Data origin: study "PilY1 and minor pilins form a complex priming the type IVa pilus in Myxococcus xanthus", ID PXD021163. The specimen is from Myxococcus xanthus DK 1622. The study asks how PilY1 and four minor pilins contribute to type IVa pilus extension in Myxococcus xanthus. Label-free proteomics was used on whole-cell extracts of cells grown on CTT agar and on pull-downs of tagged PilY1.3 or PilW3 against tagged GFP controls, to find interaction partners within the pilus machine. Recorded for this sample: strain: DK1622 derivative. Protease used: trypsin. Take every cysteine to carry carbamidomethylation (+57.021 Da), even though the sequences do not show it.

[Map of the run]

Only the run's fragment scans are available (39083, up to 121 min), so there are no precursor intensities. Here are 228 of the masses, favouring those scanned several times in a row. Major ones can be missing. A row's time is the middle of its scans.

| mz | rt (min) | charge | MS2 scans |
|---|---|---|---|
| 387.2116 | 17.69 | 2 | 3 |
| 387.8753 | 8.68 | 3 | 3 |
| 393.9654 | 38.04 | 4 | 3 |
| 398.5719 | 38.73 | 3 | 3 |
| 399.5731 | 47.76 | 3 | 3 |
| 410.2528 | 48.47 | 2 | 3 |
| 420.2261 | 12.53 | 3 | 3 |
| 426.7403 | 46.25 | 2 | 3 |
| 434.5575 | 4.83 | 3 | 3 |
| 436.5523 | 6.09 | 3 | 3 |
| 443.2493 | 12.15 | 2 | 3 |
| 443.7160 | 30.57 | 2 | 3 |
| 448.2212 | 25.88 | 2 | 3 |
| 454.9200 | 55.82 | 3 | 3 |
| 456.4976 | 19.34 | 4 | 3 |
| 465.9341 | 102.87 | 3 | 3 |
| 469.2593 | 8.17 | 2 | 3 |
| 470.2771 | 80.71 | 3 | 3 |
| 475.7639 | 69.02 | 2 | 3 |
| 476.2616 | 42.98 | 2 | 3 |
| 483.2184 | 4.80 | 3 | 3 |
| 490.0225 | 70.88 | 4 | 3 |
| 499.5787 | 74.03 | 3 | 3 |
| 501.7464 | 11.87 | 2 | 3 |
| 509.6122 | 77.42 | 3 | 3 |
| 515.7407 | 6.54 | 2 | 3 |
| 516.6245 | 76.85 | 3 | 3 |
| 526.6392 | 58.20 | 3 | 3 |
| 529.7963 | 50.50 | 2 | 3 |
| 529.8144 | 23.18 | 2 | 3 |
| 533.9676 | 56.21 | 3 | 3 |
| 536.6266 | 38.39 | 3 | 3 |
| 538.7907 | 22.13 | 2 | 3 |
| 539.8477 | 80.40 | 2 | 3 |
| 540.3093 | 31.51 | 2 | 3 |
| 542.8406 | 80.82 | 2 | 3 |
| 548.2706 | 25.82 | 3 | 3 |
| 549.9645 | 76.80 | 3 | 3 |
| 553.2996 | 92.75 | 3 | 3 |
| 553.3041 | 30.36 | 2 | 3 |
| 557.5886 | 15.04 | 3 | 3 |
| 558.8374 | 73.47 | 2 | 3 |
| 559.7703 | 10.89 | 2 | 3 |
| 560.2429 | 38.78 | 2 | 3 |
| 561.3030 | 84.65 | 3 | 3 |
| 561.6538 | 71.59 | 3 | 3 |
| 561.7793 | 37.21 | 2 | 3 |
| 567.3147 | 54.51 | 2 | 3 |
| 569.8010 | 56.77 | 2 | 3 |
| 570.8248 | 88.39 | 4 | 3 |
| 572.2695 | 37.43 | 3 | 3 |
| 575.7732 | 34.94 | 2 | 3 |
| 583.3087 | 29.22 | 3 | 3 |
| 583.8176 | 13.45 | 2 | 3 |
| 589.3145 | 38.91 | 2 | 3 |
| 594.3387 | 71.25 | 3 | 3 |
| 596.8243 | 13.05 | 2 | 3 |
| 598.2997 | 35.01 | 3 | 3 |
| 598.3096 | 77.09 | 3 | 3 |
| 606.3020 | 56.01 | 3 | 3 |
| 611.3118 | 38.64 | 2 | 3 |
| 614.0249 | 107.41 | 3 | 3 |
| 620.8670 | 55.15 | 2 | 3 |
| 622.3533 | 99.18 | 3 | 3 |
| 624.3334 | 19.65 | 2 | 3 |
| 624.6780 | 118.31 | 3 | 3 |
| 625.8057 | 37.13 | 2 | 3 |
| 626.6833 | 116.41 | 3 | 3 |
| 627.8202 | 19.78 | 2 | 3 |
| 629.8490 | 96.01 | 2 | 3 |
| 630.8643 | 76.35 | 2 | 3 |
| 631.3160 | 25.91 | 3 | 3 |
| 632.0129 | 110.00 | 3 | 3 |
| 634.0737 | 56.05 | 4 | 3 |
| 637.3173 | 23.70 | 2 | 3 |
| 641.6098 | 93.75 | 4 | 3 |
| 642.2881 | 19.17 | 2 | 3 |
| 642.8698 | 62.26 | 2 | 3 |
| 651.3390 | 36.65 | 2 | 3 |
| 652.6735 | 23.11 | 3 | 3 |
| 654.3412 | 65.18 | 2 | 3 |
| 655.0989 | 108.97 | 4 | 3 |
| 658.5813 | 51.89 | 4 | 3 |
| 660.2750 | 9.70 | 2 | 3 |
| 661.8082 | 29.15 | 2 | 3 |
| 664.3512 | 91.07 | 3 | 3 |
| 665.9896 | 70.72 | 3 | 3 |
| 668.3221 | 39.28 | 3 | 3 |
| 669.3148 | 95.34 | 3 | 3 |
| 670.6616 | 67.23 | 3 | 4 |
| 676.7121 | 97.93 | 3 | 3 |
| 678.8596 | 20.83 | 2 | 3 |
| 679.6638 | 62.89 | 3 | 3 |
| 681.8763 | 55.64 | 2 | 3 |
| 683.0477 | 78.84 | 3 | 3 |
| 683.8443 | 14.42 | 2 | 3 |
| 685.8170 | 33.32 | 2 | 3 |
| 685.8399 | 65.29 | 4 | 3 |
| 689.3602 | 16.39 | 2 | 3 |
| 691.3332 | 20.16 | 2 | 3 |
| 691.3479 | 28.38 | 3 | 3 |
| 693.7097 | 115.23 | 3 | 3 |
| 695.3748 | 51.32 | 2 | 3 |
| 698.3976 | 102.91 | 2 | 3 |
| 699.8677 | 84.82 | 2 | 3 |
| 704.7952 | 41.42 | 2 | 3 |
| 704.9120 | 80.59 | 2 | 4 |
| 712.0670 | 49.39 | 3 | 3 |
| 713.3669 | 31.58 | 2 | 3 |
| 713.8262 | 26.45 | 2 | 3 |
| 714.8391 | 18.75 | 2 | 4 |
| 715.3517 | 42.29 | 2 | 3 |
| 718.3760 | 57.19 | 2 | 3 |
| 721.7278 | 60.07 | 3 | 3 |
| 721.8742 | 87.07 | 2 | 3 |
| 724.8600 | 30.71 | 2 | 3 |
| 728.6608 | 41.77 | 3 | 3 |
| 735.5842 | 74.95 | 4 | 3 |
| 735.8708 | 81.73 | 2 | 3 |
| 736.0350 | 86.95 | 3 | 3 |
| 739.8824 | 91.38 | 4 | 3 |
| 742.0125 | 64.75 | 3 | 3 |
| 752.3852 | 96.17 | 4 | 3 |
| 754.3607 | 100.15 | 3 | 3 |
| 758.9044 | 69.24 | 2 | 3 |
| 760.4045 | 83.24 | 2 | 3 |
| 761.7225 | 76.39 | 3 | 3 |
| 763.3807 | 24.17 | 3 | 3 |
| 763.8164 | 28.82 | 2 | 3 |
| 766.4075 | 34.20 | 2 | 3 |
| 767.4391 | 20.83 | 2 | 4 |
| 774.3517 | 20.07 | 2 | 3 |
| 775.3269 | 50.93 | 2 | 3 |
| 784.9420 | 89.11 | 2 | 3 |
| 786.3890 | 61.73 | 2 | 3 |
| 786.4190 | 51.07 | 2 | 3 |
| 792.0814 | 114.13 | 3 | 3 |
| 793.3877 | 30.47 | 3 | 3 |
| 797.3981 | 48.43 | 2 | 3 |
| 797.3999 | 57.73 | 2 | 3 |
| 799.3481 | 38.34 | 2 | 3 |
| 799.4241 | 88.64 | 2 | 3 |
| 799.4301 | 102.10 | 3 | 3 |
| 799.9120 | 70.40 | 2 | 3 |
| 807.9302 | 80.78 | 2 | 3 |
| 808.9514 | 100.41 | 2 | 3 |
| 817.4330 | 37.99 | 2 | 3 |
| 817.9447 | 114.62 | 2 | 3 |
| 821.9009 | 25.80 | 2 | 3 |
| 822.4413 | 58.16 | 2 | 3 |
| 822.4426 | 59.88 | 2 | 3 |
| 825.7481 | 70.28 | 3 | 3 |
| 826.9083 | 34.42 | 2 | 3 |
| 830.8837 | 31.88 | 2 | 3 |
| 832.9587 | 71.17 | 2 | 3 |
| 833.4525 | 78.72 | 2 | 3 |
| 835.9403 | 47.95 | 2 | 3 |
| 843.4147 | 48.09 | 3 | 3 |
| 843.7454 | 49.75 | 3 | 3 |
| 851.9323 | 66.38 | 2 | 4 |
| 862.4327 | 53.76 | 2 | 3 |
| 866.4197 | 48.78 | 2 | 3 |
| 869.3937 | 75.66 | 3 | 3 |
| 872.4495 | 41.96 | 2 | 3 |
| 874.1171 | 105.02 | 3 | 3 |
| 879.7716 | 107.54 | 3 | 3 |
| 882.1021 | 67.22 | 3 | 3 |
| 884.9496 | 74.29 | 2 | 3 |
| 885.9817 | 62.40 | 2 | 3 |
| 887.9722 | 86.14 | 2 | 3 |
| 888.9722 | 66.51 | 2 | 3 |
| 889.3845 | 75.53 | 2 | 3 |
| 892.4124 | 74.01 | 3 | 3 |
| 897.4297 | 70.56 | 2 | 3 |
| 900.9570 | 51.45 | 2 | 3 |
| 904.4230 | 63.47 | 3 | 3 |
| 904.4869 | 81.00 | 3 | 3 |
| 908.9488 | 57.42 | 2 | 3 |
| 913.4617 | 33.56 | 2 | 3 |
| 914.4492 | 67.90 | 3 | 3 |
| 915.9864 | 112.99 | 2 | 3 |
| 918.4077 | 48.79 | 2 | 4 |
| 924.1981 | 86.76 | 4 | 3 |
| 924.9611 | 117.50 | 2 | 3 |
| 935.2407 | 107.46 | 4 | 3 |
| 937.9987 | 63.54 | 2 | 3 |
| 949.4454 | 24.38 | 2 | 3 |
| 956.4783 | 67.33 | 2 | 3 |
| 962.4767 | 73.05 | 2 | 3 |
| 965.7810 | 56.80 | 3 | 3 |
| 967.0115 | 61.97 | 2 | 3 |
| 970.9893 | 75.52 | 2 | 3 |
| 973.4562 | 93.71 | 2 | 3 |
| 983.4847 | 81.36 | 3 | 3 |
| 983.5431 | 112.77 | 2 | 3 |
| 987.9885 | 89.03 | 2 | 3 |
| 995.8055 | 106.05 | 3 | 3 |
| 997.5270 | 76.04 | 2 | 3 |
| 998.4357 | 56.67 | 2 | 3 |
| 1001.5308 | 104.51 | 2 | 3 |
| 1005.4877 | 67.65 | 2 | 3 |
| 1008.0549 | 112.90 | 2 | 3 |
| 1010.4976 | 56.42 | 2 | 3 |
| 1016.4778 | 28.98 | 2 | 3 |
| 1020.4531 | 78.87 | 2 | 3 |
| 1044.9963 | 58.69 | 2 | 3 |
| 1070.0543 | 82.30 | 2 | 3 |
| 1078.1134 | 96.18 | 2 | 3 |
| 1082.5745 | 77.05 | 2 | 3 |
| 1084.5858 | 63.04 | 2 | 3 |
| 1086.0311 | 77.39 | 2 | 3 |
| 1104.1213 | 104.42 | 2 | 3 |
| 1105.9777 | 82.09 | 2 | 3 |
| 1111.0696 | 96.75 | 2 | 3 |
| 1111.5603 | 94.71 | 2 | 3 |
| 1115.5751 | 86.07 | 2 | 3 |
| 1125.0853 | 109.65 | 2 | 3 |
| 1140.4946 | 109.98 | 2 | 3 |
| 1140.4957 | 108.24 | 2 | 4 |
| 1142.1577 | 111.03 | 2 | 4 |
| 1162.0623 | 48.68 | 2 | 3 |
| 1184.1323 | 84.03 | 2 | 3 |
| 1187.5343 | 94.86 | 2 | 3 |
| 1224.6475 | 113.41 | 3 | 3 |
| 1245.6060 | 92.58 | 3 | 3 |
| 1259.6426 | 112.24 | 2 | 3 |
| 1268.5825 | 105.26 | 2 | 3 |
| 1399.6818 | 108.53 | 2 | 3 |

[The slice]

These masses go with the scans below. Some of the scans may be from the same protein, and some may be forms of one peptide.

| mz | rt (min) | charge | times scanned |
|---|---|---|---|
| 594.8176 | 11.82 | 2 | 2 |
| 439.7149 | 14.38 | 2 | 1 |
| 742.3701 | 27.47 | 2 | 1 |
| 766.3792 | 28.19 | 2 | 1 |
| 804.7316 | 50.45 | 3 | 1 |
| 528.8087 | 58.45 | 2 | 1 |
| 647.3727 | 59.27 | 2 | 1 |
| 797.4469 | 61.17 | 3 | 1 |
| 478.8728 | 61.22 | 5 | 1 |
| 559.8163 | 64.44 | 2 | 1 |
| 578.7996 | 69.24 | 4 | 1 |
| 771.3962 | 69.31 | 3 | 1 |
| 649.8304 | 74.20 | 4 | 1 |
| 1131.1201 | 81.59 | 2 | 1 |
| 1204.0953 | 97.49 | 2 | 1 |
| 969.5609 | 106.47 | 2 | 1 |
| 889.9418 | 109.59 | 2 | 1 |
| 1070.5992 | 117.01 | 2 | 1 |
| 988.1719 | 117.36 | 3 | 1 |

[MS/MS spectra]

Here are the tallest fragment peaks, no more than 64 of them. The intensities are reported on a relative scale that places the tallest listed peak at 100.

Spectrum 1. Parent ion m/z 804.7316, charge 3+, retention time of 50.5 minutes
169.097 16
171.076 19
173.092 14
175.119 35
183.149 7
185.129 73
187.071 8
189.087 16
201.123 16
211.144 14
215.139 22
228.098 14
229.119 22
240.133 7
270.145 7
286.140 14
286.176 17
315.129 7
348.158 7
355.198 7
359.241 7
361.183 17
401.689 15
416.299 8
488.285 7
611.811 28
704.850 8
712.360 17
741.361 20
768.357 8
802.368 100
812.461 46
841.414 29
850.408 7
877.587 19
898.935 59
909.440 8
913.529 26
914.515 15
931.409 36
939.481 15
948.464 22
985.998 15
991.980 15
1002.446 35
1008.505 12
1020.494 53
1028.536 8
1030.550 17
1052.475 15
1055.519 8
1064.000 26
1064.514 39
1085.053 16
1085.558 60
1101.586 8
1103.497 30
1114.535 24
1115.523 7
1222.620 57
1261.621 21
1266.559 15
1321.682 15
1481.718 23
Peak labels: y1 +R (175.119) | y3 +LA (359.241) | y4 +E (488.285) | y8 (812.461) | y10 +DT (1028.536) | y11 +G (1085.558) | y12 +H (1222.620) | y12(2+) (611.811) | y13 +V (1321.682) | y14 +C (1481.718) | y14(2+) (741.361) | y16(2+) +TV (841.414) | y17(2+) +D (898.935) | y18(2+) +V (948.464) | y19(2+) +S (991.980) | y20(2+) +G (1020.494) | y21(2+) +S (1064.000) | y22(2+) +T (1114.535) | b2 +LA (185.129) | b3 +T (286.176) | b4-18 (355.198) | internal TS-18 (171.076) | internal AT (173.092) | internal TS (189.087) | internal TV (201.123) | internal VE (229.119)
Call: LATSGSVDTVCVHGDTPGAVELAR
Est. probability: 99%
Protein: LamB/YcsF family/allophanate hydrolase family protein (MXAN_1568, Q1DC03)
Looks chimeric with: LKKPSLPLPATYTAEPTQDGER, charge 3, m/z 804.76; its peaks: y3 (361.183) | y7 (802.368) | b8 (877.587) | y8 (931.409) | y9 (1002.446) | y10 (1103.497) | y11 (1266.559)

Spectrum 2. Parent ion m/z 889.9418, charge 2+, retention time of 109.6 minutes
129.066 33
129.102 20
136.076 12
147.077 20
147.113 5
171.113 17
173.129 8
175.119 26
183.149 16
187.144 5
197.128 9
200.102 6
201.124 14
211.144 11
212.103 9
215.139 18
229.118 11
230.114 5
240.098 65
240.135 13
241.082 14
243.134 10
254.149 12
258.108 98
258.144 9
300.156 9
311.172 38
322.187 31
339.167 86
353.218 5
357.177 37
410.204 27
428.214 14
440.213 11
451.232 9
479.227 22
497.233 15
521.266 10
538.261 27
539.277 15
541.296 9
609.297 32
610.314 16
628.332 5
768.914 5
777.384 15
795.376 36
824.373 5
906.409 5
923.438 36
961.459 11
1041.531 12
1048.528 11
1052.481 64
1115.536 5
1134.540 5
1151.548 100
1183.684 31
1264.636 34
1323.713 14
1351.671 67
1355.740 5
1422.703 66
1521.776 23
Peak labels: y1 +R (175.119) | y2 +F (322.187) | y3 +E (451.232) | y4 +S (538.261) | y5 +A (609.297) | y6 +W (795.376) | y7 +Q (923.438) | y8 +E (1052.481) | y9 +V (1151.548) | y10 +I (1264.636) | y11 +S (1351.671) | y12 +A (1422.703) | y13 +V (1521.776) | b2 +EQ (258.108) | b3 +V (357.177) | b4 +A (428.214) | b6 +SI (628.332) | y7-17 (906.409) | b2-18 (240.098) | b2-17 (241.082) | b3-18 (339.167) | b4-18 (410.204) | b5-18 (497.233) | b6-18 (610.314) | a2 (230.114) | internal VA (171.113) | internal SI-28 (173.129) | internal SI (201.124) | internal VE (229.118) | internal VAS-18 (240.135) | internal VAS (258.144)
Call: EQVASIVEQWASEFR
Est. probability: 99%
Protein: Vegetative protein (MXAN_3496, Q1D6N3)

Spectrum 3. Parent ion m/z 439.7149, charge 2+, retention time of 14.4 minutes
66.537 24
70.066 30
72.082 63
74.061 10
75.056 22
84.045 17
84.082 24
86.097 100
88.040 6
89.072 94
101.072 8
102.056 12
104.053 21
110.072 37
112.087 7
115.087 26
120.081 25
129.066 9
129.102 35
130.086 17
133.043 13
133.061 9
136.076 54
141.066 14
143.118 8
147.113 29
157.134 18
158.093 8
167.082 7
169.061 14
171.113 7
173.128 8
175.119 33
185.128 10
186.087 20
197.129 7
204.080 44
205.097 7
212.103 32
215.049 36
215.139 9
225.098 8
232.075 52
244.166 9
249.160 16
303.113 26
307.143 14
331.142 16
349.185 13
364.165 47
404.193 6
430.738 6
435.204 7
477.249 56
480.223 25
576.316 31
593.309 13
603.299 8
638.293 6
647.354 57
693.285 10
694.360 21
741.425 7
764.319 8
Peak labels: y1 +K (147.113) | y2 +C (307.143) | y3 +G (364.165) | y4 +I (477.249) | y5 +V (576.316) | y6 +A (647.354) | y7(2+) +C (404.193) | b2 +AC (232.075) | b3 +A (303.113) | y1-18 (129.102) | y1-17 (130.086) | a2 (204.080) | internal CAV (331.142) | immonium V (72.082) | immonium K-17 (84.082) | immonium L/I (86.097) | immonium C(cam) (133.043)
Call: ACAVIGCK
Est. probability: 99%
Protein: Vegetative protein (MXAN_3496, Q1D6N3)

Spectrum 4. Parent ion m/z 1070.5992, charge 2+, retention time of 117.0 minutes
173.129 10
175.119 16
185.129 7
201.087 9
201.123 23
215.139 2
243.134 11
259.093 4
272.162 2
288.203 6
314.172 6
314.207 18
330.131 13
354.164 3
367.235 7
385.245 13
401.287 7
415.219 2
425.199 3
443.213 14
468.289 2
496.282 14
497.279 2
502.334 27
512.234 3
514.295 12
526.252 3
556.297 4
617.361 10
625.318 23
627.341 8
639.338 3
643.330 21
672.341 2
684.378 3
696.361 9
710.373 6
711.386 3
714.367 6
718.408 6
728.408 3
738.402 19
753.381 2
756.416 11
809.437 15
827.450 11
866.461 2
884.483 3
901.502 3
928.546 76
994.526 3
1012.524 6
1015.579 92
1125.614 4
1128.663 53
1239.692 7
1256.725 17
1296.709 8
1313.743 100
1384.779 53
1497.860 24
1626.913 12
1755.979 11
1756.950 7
Peak labels: y1 +R (175.119) | y2 +L (288.203) | y3 +L (401.287) | y4 +T (502.334) | y5 +D (617.361) | y6 +T (718.408) | y8 +PL (928.546) | y9 +S (1015.579) | y10 +L (1128.663) | y11 +Q (1256.725) | y12 +G (1313.743) | y13 +A (1384.779) | y14 +L (1497.860) | y15 +E (1626.913) | b2 +TV (201.123) | b3 +L (314.207) | b4 +A (385.245) | b6 +EE (643.330) | b7 +L (756.416) | b8 +A (827.450) | b10 +GQ (1012.524) | b11 +L (1125.614) | y11-17 (1239.692) | y12-17 (1296.709) | y13-17(2+) (684.378) | b4-18 (367.235) | b5-18 (496.282) | b6-18 (625.318) | b7-18 (738.402) | b8-18 (809.437) | b9-18 (866.461) | b10-18 (994.526) | a2 (173.129) | internal LA (185.129) | internal AE (201.087) | internal LT (215.139) | internal EL (243.134) | internal EE (259.093) | internal LAE (314.172) | internal AEE (330.131) | internal LAEE (443.213)
Call: TVLAEELAGQLSPLTDTLLR
Est. probability: 99%
Protein: Vegetative protein (MXAN_3496, Q1D6N3)

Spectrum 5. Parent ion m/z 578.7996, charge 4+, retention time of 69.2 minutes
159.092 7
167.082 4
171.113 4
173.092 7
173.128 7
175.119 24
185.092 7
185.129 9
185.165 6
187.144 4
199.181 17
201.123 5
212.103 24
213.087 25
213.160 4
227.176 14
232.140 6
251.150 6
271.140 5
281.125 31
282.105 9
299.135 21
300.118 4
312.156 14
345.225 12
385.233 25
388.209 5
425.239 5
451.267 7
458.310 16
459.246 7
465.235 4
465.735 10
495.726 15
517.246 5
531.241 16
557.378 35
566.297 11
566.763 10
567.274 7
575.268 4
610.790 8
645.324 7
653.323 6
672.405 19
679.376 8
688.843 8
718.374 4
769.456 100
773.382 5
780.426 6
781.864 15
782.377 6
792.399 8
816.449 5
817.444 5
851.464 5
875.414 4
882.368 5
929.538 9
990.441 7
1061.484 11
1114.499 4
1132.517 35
Peak labels: y1 +R (175.119) | y2 +G (232.140) | y3 +L (345.225) | y4 +I (458.310) | y5 +V (557.378) | y6 +D (672.405) | y7 +P (769.456) | y7(2+) (385.233) | b2 +LH (251.150) | b3 +H (388.209) | b4 +A (459.246) | b5 +W (645.324) | b7 +TE (875.414) | b8 +D (990.441) | b8(2+) (495.726) | b9 +A (1061.484) | b9(2+) (531.241) | b10 +A (1132.517) | b10(2+) (566.763) | b10-18 (1114.499) | internal LG (171.113) | internal SI-28 (173.128) | internal PD-28 (185.092) | internal VI-28 (185.165) | internal IL-28 (199.181) | internal SI (201.123) | internal PN (212.103) | internal PD (213.087) | internal VI (213.160) | internal IL (227.176) | internal PNS-18 (281.125) | internal PNS (299.135) | internal PDV (312.156) | internal IPDV (425.239) | immonium W (159.092)
Call: LHHAWTEDAAPNSIPDVILGR
Est. probability: 99%
Protein: Vegetative protein (MXAN_3496, Q1D6N3)

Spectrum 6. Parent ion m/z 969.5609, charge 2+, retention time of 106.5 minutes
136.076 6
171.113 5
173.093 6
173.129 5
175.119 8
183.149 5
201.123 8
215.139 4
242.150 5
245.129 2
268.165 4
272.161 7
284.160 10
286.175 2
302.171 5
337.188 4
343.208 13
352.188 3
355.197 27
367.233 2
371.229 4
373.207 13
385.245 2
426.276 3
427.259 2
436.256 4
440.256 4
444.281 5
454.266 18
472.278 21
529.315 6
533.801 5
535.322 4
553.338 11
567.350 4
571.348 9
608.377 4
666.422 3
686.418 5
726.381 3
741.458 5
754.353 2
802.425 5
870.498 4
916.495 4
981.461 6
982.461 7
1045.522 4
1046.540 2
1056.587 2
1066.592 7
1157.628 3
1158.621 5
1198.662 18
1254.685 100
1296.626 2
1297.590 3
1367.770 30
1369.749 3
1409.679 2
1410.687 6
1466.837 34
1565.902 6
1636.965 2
Peak labels: y1 +R (175.119) | y3 +PA (343.208) | y5 +SV (529.315) | y7 +LV (741.458) | y8 +E (870.498) | y9 +W (1056.587) | y10 +T (1157.628) | y11 +P (1254.685) | y12 +L (1367.770) | y13 +V (1466.837) | y14 +V (1565.902) | y15 +A (1636.965) | b2 +SL (201.123) | b3 +T (302.171) | b4 +A (373.207) | b5 +V (472.278) | b6 +V (571.348) | b3-18 (284.160) | b4-18 (355.197) | b5-18 (454.266) | b6-18 (553.338) | b7-18 (666.422) | a2 (173.129) | a5 (444.281) | internal AV (171.113) | internal TA (173.093) | internal LT (215.139) | internal VPA (268.165) | internal TAV (272.161) | internal LTA (286.175) | internal TAVV (371.229) | internal LTAV (385.245) | internal PTWELV (726.381)
Call: SLTAVVLPTWELVSVPAR
Est. probability: 99%
Protein: Ser/Thr protein phosphatase family protein (MXAN_1509, Q1DC62)

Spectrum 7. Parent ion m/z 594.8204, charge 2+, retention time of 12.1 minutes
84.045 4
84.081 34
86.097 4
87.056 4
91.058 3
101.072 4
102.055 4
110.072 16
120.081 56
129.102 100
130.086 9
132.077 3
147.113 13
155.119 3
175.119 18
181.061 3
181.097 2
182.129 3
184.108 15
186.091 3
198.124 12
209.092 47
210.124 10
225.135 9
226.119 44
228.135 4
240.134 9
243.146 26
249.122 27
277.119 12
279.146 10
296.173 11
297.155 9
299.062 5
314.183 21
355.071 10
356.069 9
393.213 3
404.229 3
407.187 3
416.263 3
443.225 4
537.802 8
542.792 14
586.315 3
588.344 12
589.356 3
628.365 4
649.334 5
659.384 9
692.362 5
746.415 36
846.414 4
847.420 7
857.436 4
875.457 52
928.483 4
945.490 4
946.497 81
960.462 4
Peak labels: y1 +R (175.119) | y4 +GLA (416.263) | y6 +TA (588.344) | y7 +A (659.384) | y8 +S (746.415) | y9 +E (875.457) | y10 +A (946.497) | y11(2+) +K (537.802) | b2 +NK (243.146) | b3 +A (314.183) | b4 +E (443.225) | y10-18 (928.483) | b2-18 (225.135) | b2-17 (226.119) | b3-18 (296.173) | b3-17 (297.155) | b9-17(2+) (407.187) | a1 (87.056) | immonium E-18 (84.045) | immonium K-17 (84.081) | immonium L/I (86.097) | immonium E (102.055)
Call: NKAESATAGLAR
Est. probability: 99%
Protein: ThiFdomain/MoeZ/MoeB domain protein (MXAN_4069, Q1D526)

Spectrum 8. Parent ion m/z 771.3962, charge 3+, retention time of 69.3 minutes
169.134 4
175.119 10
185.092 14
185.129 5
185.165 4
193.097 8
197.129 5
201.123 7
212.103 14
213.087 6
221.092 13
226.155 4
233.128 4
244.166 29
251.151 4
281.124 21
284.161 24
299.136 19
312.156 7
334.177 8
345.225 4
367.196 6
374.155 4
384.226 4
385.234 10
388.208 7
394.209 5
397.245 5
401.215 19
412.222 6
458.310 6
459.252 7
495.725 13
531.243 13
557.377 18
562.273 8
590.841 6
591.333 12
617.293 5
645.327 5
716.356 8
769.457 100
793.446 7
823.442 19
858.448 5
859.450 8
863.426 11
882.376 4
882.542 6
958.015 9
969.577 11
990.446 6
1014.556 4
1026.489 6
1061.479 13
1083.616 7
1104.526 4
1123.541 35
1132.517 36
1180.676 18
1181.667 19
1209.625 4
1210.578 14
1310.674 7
Same neutral mass as scan 5, in a different charge state and at about the same time. Shared peaks include scan 5's b9(2+), b10, y1, y3, y4, y5, y7 and y7(2+).
Peak labels: y1 +R (175.119) | y3 +LG (345.225) | y4 +I (458.310) | y5 +V (557.377) | y7 +PD (769.457) | y7(2+) (385.234) | y8 +I (882.542) | y9 +S (969.577) | y10 +N (1083.616) | y11 +P (1180.676) | y11(2+) (590.841) | b2 +LH (251.151) | b3 +H (388.208) | b4 +A (459.252) | b5 +W (645.327) | b8 +TED (990.446) | b8(2+) (495.725) | b9 +A (1061.479) | b9(2+) (531.243) | b10 +A (1132.517) | a10 (1104.526) | internal PD-28 (185.092) | internal SI (201.123) | internal PN (212.103) | internal PD (213.087) | internal PNS-18 (281.124) | internal PNS (299.136) | internal PDV (312.156) | internal PNSI (412.222)
Call: LHHAWTEDAAPNSIPDVILGR
Est. probability: 99%
Protein: Vegetative protein (MXAN_3496, Q1D6N3)
Looks chimeric with: GYLSPYFVTDPER, charge 2, m/z 772.37; its peaks: b2 (221.092) | b3 (334.177) | y3 (401.215) | y5 (617.293) | y6 (716.356) | y7 (863.426) | y8 (1026.489) | y9 (1123.541) | y10 (1210.578)

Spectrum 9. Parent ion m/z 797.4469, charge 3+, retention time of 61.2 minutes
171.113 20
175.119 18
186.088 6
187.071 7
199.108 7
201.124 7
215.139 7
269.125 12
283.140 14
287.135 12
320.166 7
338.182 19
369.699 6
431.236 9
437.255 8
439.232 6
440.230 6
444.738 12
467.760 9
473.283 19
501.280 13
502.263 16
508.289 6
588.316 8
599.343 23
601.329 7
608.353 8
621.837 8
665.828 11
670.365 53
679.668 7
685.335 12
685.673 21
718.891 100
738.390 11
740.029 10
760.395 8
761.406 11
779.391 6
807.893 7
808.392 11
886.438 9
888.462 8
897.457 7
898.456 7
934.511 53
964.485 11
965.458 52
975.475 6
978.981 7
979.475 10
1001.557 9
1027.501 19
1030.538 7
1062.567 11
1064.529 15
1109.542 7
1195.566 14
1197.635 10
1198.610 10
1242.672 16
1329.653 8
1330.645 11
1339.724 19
Peak labels: y1 +R (175.119) | y4 +PTE (502.263) | y5 +V (601.329) | y6 +H (738.390) | y6(2+) (369.699) | y8 +PV (934.511) | y8(2+) (467.760) | y9 +Q (1062.567) | b2 +SI (201.124) | b3 +H (338.182) | b4 +V (437.255) | b5 +A (508.289) | b9 (888.462) | b9(2+) (444.738) | b10 +L (1001.557) | b10(2+) (501.280) | y2-17 (287.135) | b12-18(2+) (599.343)
Call: SIHVAHTAALLTLQPVHVPTER
Est. probability: 99%
Protein: Nucleotidyltransferase (MXAN_2320, Q1D9Y3)

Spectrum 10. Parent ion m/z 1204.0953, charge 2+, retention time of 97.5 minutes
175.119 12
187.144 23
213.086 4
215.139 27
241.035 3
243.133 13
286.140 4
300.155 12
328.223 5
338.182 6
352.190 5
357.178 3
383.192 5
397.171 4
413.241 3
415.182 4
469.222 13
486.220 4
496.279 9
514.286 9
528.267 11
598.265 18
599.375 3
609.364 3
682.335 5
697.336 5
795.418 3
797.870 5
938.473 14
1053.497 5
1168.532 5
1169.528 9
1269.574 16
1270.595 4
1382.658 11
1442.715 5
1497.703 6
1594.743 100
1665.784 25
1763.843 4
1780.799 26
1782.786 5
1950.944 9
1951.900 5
Peak labels: y1 +R (175.119) | y2 +Y (338.182) | y3 +M (469.222) | y4 +E (598.265) | y5 +V (697.336) | y7 +QL (938.473) | y8 +D (1053.497) | y9 +D (1168.532) | y10 +T (1269.574) | y11 +L (1382.658) | y12 +D (1497.703) | y13 +P (1594.743) | y13(2+) (797.870) | y14 +A (1665.784) | y15 +D (1780.799) | b2 +TI (215.139) | b3 +L (328.223) | b5 +EG (514.286) | b5-18 (496.279) | b6-18 (609.364) | b8-18 (795.418) | a2 (187.144) | internal PD (213.086) | internal LE (243.133) | internal GLD (286.140) | internal LEG (300.155) | internal DQL (357.178) | internal ILEG (413.241) | internal EGLD (415.182)
Call: TILEGLDAPDLTDDQLVEMYR
Est. probability: 50%
Also possible: TLLEGLDAPDLTDDQLVEMYR - 50%
Protein: Tetratricopeptide repeat protein (MXAN_4775, Q1D336)

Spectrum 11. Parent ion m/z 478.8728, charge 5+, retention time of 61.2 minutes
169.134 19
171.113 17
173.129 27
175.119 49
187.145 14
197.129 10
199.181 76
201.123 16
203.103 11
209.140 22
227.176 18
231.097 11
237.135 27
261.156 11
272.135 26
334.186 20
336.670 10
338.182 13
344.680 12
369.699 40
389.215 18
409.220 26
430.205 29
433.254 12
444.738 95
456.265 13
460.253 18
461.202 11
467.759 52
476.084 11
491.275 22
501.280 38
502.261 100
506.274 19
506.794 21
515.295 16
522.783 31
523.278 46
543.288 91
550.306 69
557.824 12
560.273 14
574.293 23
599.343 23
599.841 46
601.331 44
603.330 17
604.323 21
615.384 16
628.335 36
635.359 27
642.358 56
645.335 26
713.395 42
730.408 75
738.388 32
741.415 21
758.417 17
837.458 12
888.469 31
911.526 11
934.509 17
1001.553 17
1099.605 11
Same neutral mass as scan 9, at another charge and at about the same time. Recurring here: scan 9's b10(2+), y1, y4, y5, y6, y6(2+), y8 and y8(2+).
Peak labels: y1 +R (175.119) | y4 +PTE (502.261) | y5 +V (601.331) | y6 +H (738.388) | y6(2+) (369.699) | y7 +V (837.458) | y8 +P (934.509) | y8(2+) (467.759) | b2 +SI (201.123) | b3 +H (338.182) | b8(2+) (409.220) | b9 +A (888.469) | b9(2+) (444.738) | b10 +L (1001.553) | b10(2+) (501.280) | b11(2+) +L (557.824) | y9-18(2+) (522.783) | y9-17(2+) (523.278) | b12-18(2+) (599.343) | b21-18(2+) (1099.605) | a2 (173.129) | internal PV-28 (169.134) | internal VA (171.113) | internal PV (197.129) | internal LL-28 (199.181) | internal TE-28 (203.103) | internal HV-28 (209.140) | internal LL (227.176) | internal TE (231.097) | internal HV (237.135) | internal PVH (334.186) | internal PVHV (433.254)
Call: SIHVAHTAALLTLQPVHVPTER
Est. probability: 99%
Protein: Nucleotidyltransferase (MXAN_2320, Q1D9Y3)

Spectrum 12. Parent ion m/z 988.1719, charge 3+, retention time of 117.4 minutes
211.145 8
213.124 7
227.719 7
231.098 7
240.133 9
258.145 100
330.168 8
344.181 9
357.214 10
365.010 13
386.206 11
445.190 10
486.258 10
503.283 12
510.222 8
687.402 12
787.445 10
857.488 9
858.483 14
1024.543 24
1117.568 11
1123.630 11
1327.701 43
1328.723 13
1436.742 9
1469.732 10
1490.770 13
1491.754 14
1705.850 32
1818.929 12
Peak labels: y4 (503.283) | y6 +AL (687.402) | y9 +EAH (1024.543) | y12 +GFV (1327.701) | y13 +Y (1490.770) | y15 +SQ (1705.850) | y16 +L (1818.929) | b3 +TGV (258.145) | b4 +V (357.214) | b5 +E (486.258) | y3-18 (386.206) | b3-18 (240.133) | internal ET (231.098) | internal VET (330.168) | internal TEL (344.181) | internal VETD (445.190)
Call: TGVVETDVTELLSQYGFVEAHALVEQK
Est. probability: 90%
Protein: Nucleotidyltransferase (MXAN_2320, Q1D9Y3)

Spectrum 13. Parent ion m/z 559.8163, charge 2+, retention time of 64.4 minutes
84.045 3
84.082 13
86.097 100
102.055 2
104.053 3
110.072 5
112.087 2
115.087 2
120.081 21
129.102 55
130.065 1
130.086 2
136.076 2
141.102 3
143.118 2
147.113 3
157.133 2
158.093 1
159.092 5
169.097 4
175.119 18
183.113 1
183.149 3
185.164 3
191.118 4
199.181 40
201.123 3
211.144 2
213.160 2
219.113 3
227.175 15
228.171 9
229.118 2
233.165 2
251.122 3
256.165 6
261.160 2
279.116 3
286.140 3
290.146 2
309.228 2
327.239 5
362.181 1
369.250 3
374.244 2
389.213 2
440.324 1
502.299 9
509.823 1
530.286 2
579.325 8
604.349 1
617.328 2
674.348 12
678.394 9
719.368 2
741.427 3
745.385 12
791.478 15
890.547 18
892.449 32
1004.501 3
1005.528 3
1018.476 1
Peak labels: y1 +R (175.119) | y2 +D (290.146) | y3 +V (389.213) | y6 +GDL (674.348) | y7 +A (745.385) | y8 +F (892.449) | y9 +I (1005.528) | b2 +II (227.175) | b3 +F (374.244) | b5 +AG (502.299) | b6 +D (617.328) | y1-17 (158.093) | a2 (199.181) | internal LV-28 (185.164) | internal FA-28 (191.118) | internal DL-28 (201.123) | internal LV (213.160) | internal FA (219.113) | internal DL (229.118) | internal IF-28 (233.165) | internal IF (261.160) | internal GDL (286.140) | immonium L/I (86.097) | immonium R-17 (112.087) | immonium F (120.081)
Call: IIFAGDLVDR
Est. probability: 99%
Protein: Ser/Thr protein phosphatase family protein (MXAN_1509, Q1DC62)
Looks chimeric with: VKVLVSIFGR, charge 2, m/z 559.36; its peaks: b2 (228.171) | b3 (327.239) | b4 (440.324) | y5 (579.325) | y6 (678.394) | y7 (791.478) | y8 (890.547)

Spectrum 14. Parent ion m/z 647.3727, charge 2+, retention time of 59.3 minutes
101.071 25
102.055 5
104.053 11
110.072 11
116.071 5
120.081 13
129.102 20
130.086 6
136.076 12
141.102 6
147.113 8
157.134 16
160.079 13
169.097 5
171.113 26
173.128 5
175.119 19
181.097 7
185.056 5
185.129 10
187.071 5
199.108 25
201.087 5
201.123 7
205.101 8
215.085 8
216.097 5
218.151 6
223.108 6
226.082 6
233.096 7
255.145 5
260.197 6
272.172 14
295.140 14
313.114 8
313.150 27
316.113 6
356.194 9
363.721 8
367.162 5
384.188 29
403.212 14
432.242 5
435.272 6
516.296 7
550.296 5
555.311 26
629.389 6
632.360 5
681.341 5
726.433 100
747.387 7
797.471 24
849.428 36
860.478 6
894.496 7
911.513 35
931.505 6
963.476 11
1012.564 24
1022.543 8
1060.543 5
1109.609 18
Peak labels: y1 +R (175.119) | y2 +P (272.172) | y3 +M (403.212) | y4 +I (516.296) | y6 +PL (726.433) | y6(2+) (363.721) | y7 +A (797.471) | y8 +N (911.513) | y9 +T (1012.564) | y10 +P (1109.609) | y10(2+) (555.311) | b2 +LA (185.129) | y2-17 (255.145) | b6-18 (550.296) | a2 (157.134) | internal AP-28 (141.102) | internal AP (169.097) | internal PT-28 (171.113) | internal PT-18 (181.097) | internal PT (199.108) | internal TN (216.097) | internal PTN-18 (295.140) | internal PTN (313.150) | internal APTN (384.188) | immonium M (104.053)
Call: LAPTNAPLIMPR
Est. probability: 99%
Protein: Metallo-beta-lactamase domain-containing protein (MXAN_5386, Q1D1E0)

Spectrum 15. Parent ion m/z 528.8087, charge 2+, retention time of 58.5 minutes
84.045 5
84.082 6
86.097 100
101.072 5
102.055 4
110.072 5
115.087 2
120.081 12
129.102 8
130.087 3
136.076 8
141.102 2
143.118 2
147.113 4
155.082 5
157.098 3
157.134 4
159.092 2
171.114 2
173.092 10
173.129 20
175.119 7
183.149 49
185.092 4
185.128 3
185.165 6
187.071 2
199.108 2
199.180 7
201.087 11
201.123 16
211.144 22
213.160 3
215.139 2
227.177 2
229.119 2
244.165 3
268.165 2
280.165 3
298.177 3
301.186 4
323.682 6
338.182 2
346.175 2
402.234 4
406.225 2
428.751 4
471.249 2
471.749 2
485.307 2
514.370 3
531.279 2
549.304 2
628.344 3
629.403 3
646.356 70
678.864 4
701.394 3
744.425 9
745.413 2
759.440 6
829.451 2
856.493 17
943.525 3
Peak labels: y1 +K (147.113) | y2 +P (244.165) | y3 +G (301.186) | y4 +T (402.234) | y5 +F (549.304) | y6 +P (646.356) | y6(2+) (323.682) | y7 +L (759.440) | y8 +P (856.493) | y8(2+) (428.751) | y9 +S (943.525) | b2 +IS (201.123) | b3 +P (298.177) | y1-18 (129.102) | y1-17 (130.087) | y6-18 (628.344) | b3-18 (280.165) | a2 (173.129) | internal GP (155.082) | internal SP-28 (157.098) | internal PL-28 (183.149) | internal SP (185.092) | internal PL (211.144) | internal PFT (346.175) | immonium K-17 (84.082) | immonium L/I (86.097) | immonium F (120.081)
Call: ISPLPFTGPK
Est. probability: 99%
Protein: Metallo-beta-lactamase domain-containing protein (MXAN_5386, Q1D1E0)

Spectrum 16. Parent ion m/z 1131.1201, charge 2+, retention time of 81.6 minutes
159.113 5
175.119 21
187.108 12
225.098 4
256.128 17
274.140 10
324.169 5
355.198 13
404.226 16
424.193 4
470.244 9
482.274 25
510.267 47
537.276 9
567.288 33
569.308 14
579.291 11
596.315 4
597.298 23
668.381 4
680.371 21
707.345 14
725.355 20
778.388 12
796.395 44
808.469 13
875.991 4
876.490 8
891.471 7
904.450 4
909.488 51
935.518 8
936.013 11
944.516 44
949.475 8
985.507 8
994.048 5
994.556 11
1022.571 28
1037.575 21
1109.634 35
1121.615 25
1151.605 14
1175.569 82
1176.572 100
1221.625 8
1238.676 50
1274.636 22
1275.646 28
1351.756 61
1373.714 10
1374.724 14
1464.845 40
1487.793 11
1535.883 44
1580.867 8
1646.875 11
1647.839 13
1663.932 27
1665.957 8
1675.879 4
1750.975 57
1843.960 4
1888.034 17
Peak labels: nothing assigned
Call: not identified
Part of the spectrum fits: SVSVHSQAIIESLTKIYGATR, charge 2, m/z 1130.62; its peaks: y1 (175.119) | b2 (187.108) | b3 (274.140) | y4 (404.226) | b5 (510.267) | y5 (567.288) | b6 (597.298) | y6 (680.371) | b7 (725.355) | b8 (796.395) | y7 (808.469) | y10 (1109.634) | b11 (1151.605) | y11 (1238.676) | y12 (1351.756) | y13 (1464.845) | y14 (1535.883) | b15 (1580.867) | y15 (1663.932) | y16 (1750.975) | y17 (1888.034)

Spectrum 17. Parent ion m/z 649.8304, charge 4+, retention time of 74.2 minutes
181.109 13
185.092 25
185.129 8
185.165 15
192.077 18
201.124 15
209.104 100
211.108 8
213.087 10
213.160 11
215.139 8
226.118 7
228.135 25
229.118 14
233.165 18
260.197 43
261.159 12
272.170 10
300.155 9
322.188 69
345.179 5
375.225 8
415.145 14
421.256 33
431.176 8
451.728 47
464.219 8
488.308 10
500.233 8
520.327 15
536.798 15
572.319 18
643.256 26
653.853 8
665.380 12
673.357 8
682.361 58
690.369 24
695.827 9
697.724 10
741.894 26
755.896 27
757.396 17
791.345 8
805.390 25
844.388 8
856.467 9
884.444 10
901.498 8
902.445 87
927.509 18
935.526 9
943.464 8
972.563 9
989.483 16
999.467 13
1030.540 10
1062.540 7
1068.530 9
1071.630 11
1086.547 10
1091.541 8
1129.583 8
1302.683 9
Peak labels: y2 +LK (260.197) | y3 +D (375.225) | y4 +L (488.308) | y6 +SD (690.369) | y7 +D (805.390) | y8 +P (902.445) | y8(2+) (451.728) | y9 +S (989.483) | b2 +AH (209.104) | b3 +L (322.188) | b4 +V (421.256) | b5 +V (520.327) | b10 (935.526) | b11(2+) +H (536.798) | b12(2+) +A (572.319) | b13(2+) +Y (653.853) | b14(2+) +G (682.361) | b15(2+) +F (755.896) | y8-18 (884.444) | y10-18 (1068.530) | b14-18(2+) (673.357) | a2 (181.109) | internal PS (185.092) | internal LV-28 (185.165) | internal SL (201.124) | internal PD (213.087) | internal LV (213.160) | internal DL (229.118) | internal SLSG (345.179) | internal PDSD (415.145) | internal DSDL (431.176) | internal PDSDLD (643.256)
Call: AHLVVSLSGAHAYGFPSPDSDLDLK
Est. probability: 99%
Protein: Nucleotidyltransferase (MXAN_2320, Q1D9Y3)

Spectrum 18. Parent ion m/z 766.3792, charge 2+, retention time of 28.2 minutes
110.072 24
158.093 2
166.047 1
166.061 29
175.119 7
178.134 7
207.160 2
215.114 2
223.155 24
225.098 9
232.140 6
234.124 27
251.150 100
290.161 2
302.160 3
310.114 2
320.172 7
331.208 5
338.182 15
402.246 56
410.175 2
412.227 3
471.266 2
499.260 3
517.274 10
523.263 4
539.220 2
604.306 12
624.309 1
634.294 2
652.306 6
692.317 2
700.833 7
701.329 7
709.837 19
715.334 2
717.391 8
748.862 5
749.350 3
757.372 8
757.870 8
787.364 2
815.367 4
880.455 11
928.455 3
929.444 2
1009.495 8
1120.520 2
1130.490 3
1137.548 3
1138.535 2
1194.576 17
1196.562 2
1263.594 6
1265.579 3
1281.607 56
Peak labels: nothing assigned
Call: unknown

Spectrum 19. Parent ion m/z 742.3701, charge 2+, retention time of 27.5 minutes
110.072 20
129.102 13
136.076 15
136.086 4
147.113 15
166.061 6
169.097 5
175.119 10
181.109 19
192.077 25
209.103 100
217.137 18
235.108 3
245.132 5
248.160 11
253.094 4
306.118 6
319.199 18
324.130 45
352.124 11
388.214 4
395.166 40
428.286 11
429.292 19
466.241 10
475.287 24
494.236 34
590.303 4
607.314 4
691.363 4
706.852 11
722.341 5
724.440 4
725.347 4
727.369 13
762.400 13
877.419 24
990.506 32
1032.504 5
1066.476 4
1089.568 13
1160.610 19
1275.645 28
Peak labels: y1 +K (147.113) | y2 +T (248.160) | y3 +A (319.199) | y5 +GV (475.287) | y6 +D (590.303) | y7 +T (691.363) | y8 +A (762.400) | y9 +D (877.419) | y10 +I (990.506) | y11 +V (1089.568) | y12 +A (1160.610) | y13 +D (1275.645) | y14(2+) +H (706.852) | b2 +AH (209.103) | b3 +D (324.130) | b4 +A (395.166) | b5 +V (494.236) | b6 +I (607.314) | b7 +D (722.341) | b11 (1066.476) | y1-18 (129.102) | b3-18 (306.118) | a2 (181.109) | a5 (466.241) | internal HD (253.094) | immonium H (110.072)
Call: AHDAVIDATDGVATK
Est. probability: 99%
Protein: ThiFdomain/MoeZ/MoeB domain protein (MXAN_4069, Q1D526)

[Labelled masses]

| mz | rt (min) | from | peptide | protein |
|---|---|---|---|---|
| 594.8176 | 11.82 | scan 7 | NKAESATAGLAR | ThiFdomain/MoeZ/MoeB domain protein (Q1D526) |
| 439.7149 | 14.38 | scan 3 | ACAVIGCK | Vegetative protein (Q1D6N3) |
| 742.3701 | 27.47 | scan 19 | AHDAVIDATDGVATK | ThiFdomain/MoeZ/MoeB domain protein (Q1D526) |
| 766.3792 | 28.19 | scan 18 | unassigned | - |
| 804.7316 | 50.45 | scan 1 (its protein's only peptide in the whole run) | LATSGSVDTVCVHGDTPGAVELAR | LamB/YcsF family/allophanate hydrolase family protein (Q1DC03) (rests on one peptide) |
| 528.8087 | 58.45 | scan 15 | ISPLPFTGPK | Metallo-beta-lactamase domain-containing protein (Q1D1E0) |
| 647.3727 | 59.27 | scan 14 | LAPTNAPLIMPR | Metallo-beta-lactamase domain-containing protein (Q1D1E0) |
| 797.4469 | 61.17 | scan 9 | SIHVAHTAALLTLQPVHVPTER | Nucleotidyltransferase (Q1D9Y3) |
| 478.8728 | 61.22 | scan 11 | SIHVAHTAALLTLQPVHVPTER | Nucleotidyltransferase (Q1D9Y3) |
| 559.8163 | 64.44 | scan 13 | IIFAGDLVDR | Ser/Thr protein phosphatase family protein (Q1DC62) |
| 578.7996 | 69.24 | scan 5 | LHHAWTEDAAPNSIPDVILGR | Vegetative protein (Q1D6N3) |
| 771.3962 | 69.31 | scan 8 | LHHAWTEDAAPNSIPDVILGR | Vegetative protein (Q1D6N3) |
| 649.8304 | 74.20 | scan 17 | AHLVVSLSGAHAYGFPSPDSDLDLK | Nucleotidyltransferase (Q1D9Y3) |
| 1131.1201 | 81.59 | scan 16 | unassigned | - |
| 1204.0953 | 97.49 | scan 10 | TILEGLDAPDLTDDQLVEMYR (I or L uncertain) | Tetratricopeptide repeat protein (Q1D336) |
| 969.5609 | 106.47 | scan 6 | SLTAVVLPTWELVSVPAR | Ser/Thr protein phosphatase family protein (Q1DC62) |
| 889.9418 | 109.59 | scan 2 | EQVASIVEQWASEFR | Vegetative protein (Q1D6N3) |
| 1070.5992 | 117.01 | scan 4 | TVLAEELAGQLSPLTDTLLR | Vegetative protein (Q1D6N3) |
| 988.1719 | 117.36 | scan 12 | TGVVETDVTELLSQYGFVEAHALVEQK | Nucleotidyltransferase (Q1D9Y3) |

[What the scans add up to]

- Scans 2, 3, 4, 5 and 8: 4 peptides of Vegetative protein (MXAN_3496, Q1D6N3). These scans cover residues 10-29, 80-87, 112-132 and 197-211 of its 217 residues.
- Scans 6 and 13: 2 peptides of Ser/Thr protein phosphatase family protein (MXAN_1509, Q1DC62). These scans cover residues 33-42 and 196-213 of its 235 residues.
- Scans 7 and 19: 2 peptides of ThiFdomain/MoeZ/MoeB domain protein (MXAN_4069, Q1D526). These scans cover residues 74-85 and 110-124 of its 255 residues.
- Scans 9, 11, 12 and 17: 3 peptides of Nucleotidyltransferase (MXAN_2320, Q1D9Y3). These scans cover residues 10-56 and 159-185 of its 247 residues.
- Scans 14 and 15: 2 peptides of Metallo-beta-lactamase domain-containing protein (MXAN_5386, Q1D1E0). These scans cover residues 126-135 and 330-341 of its 379 residues.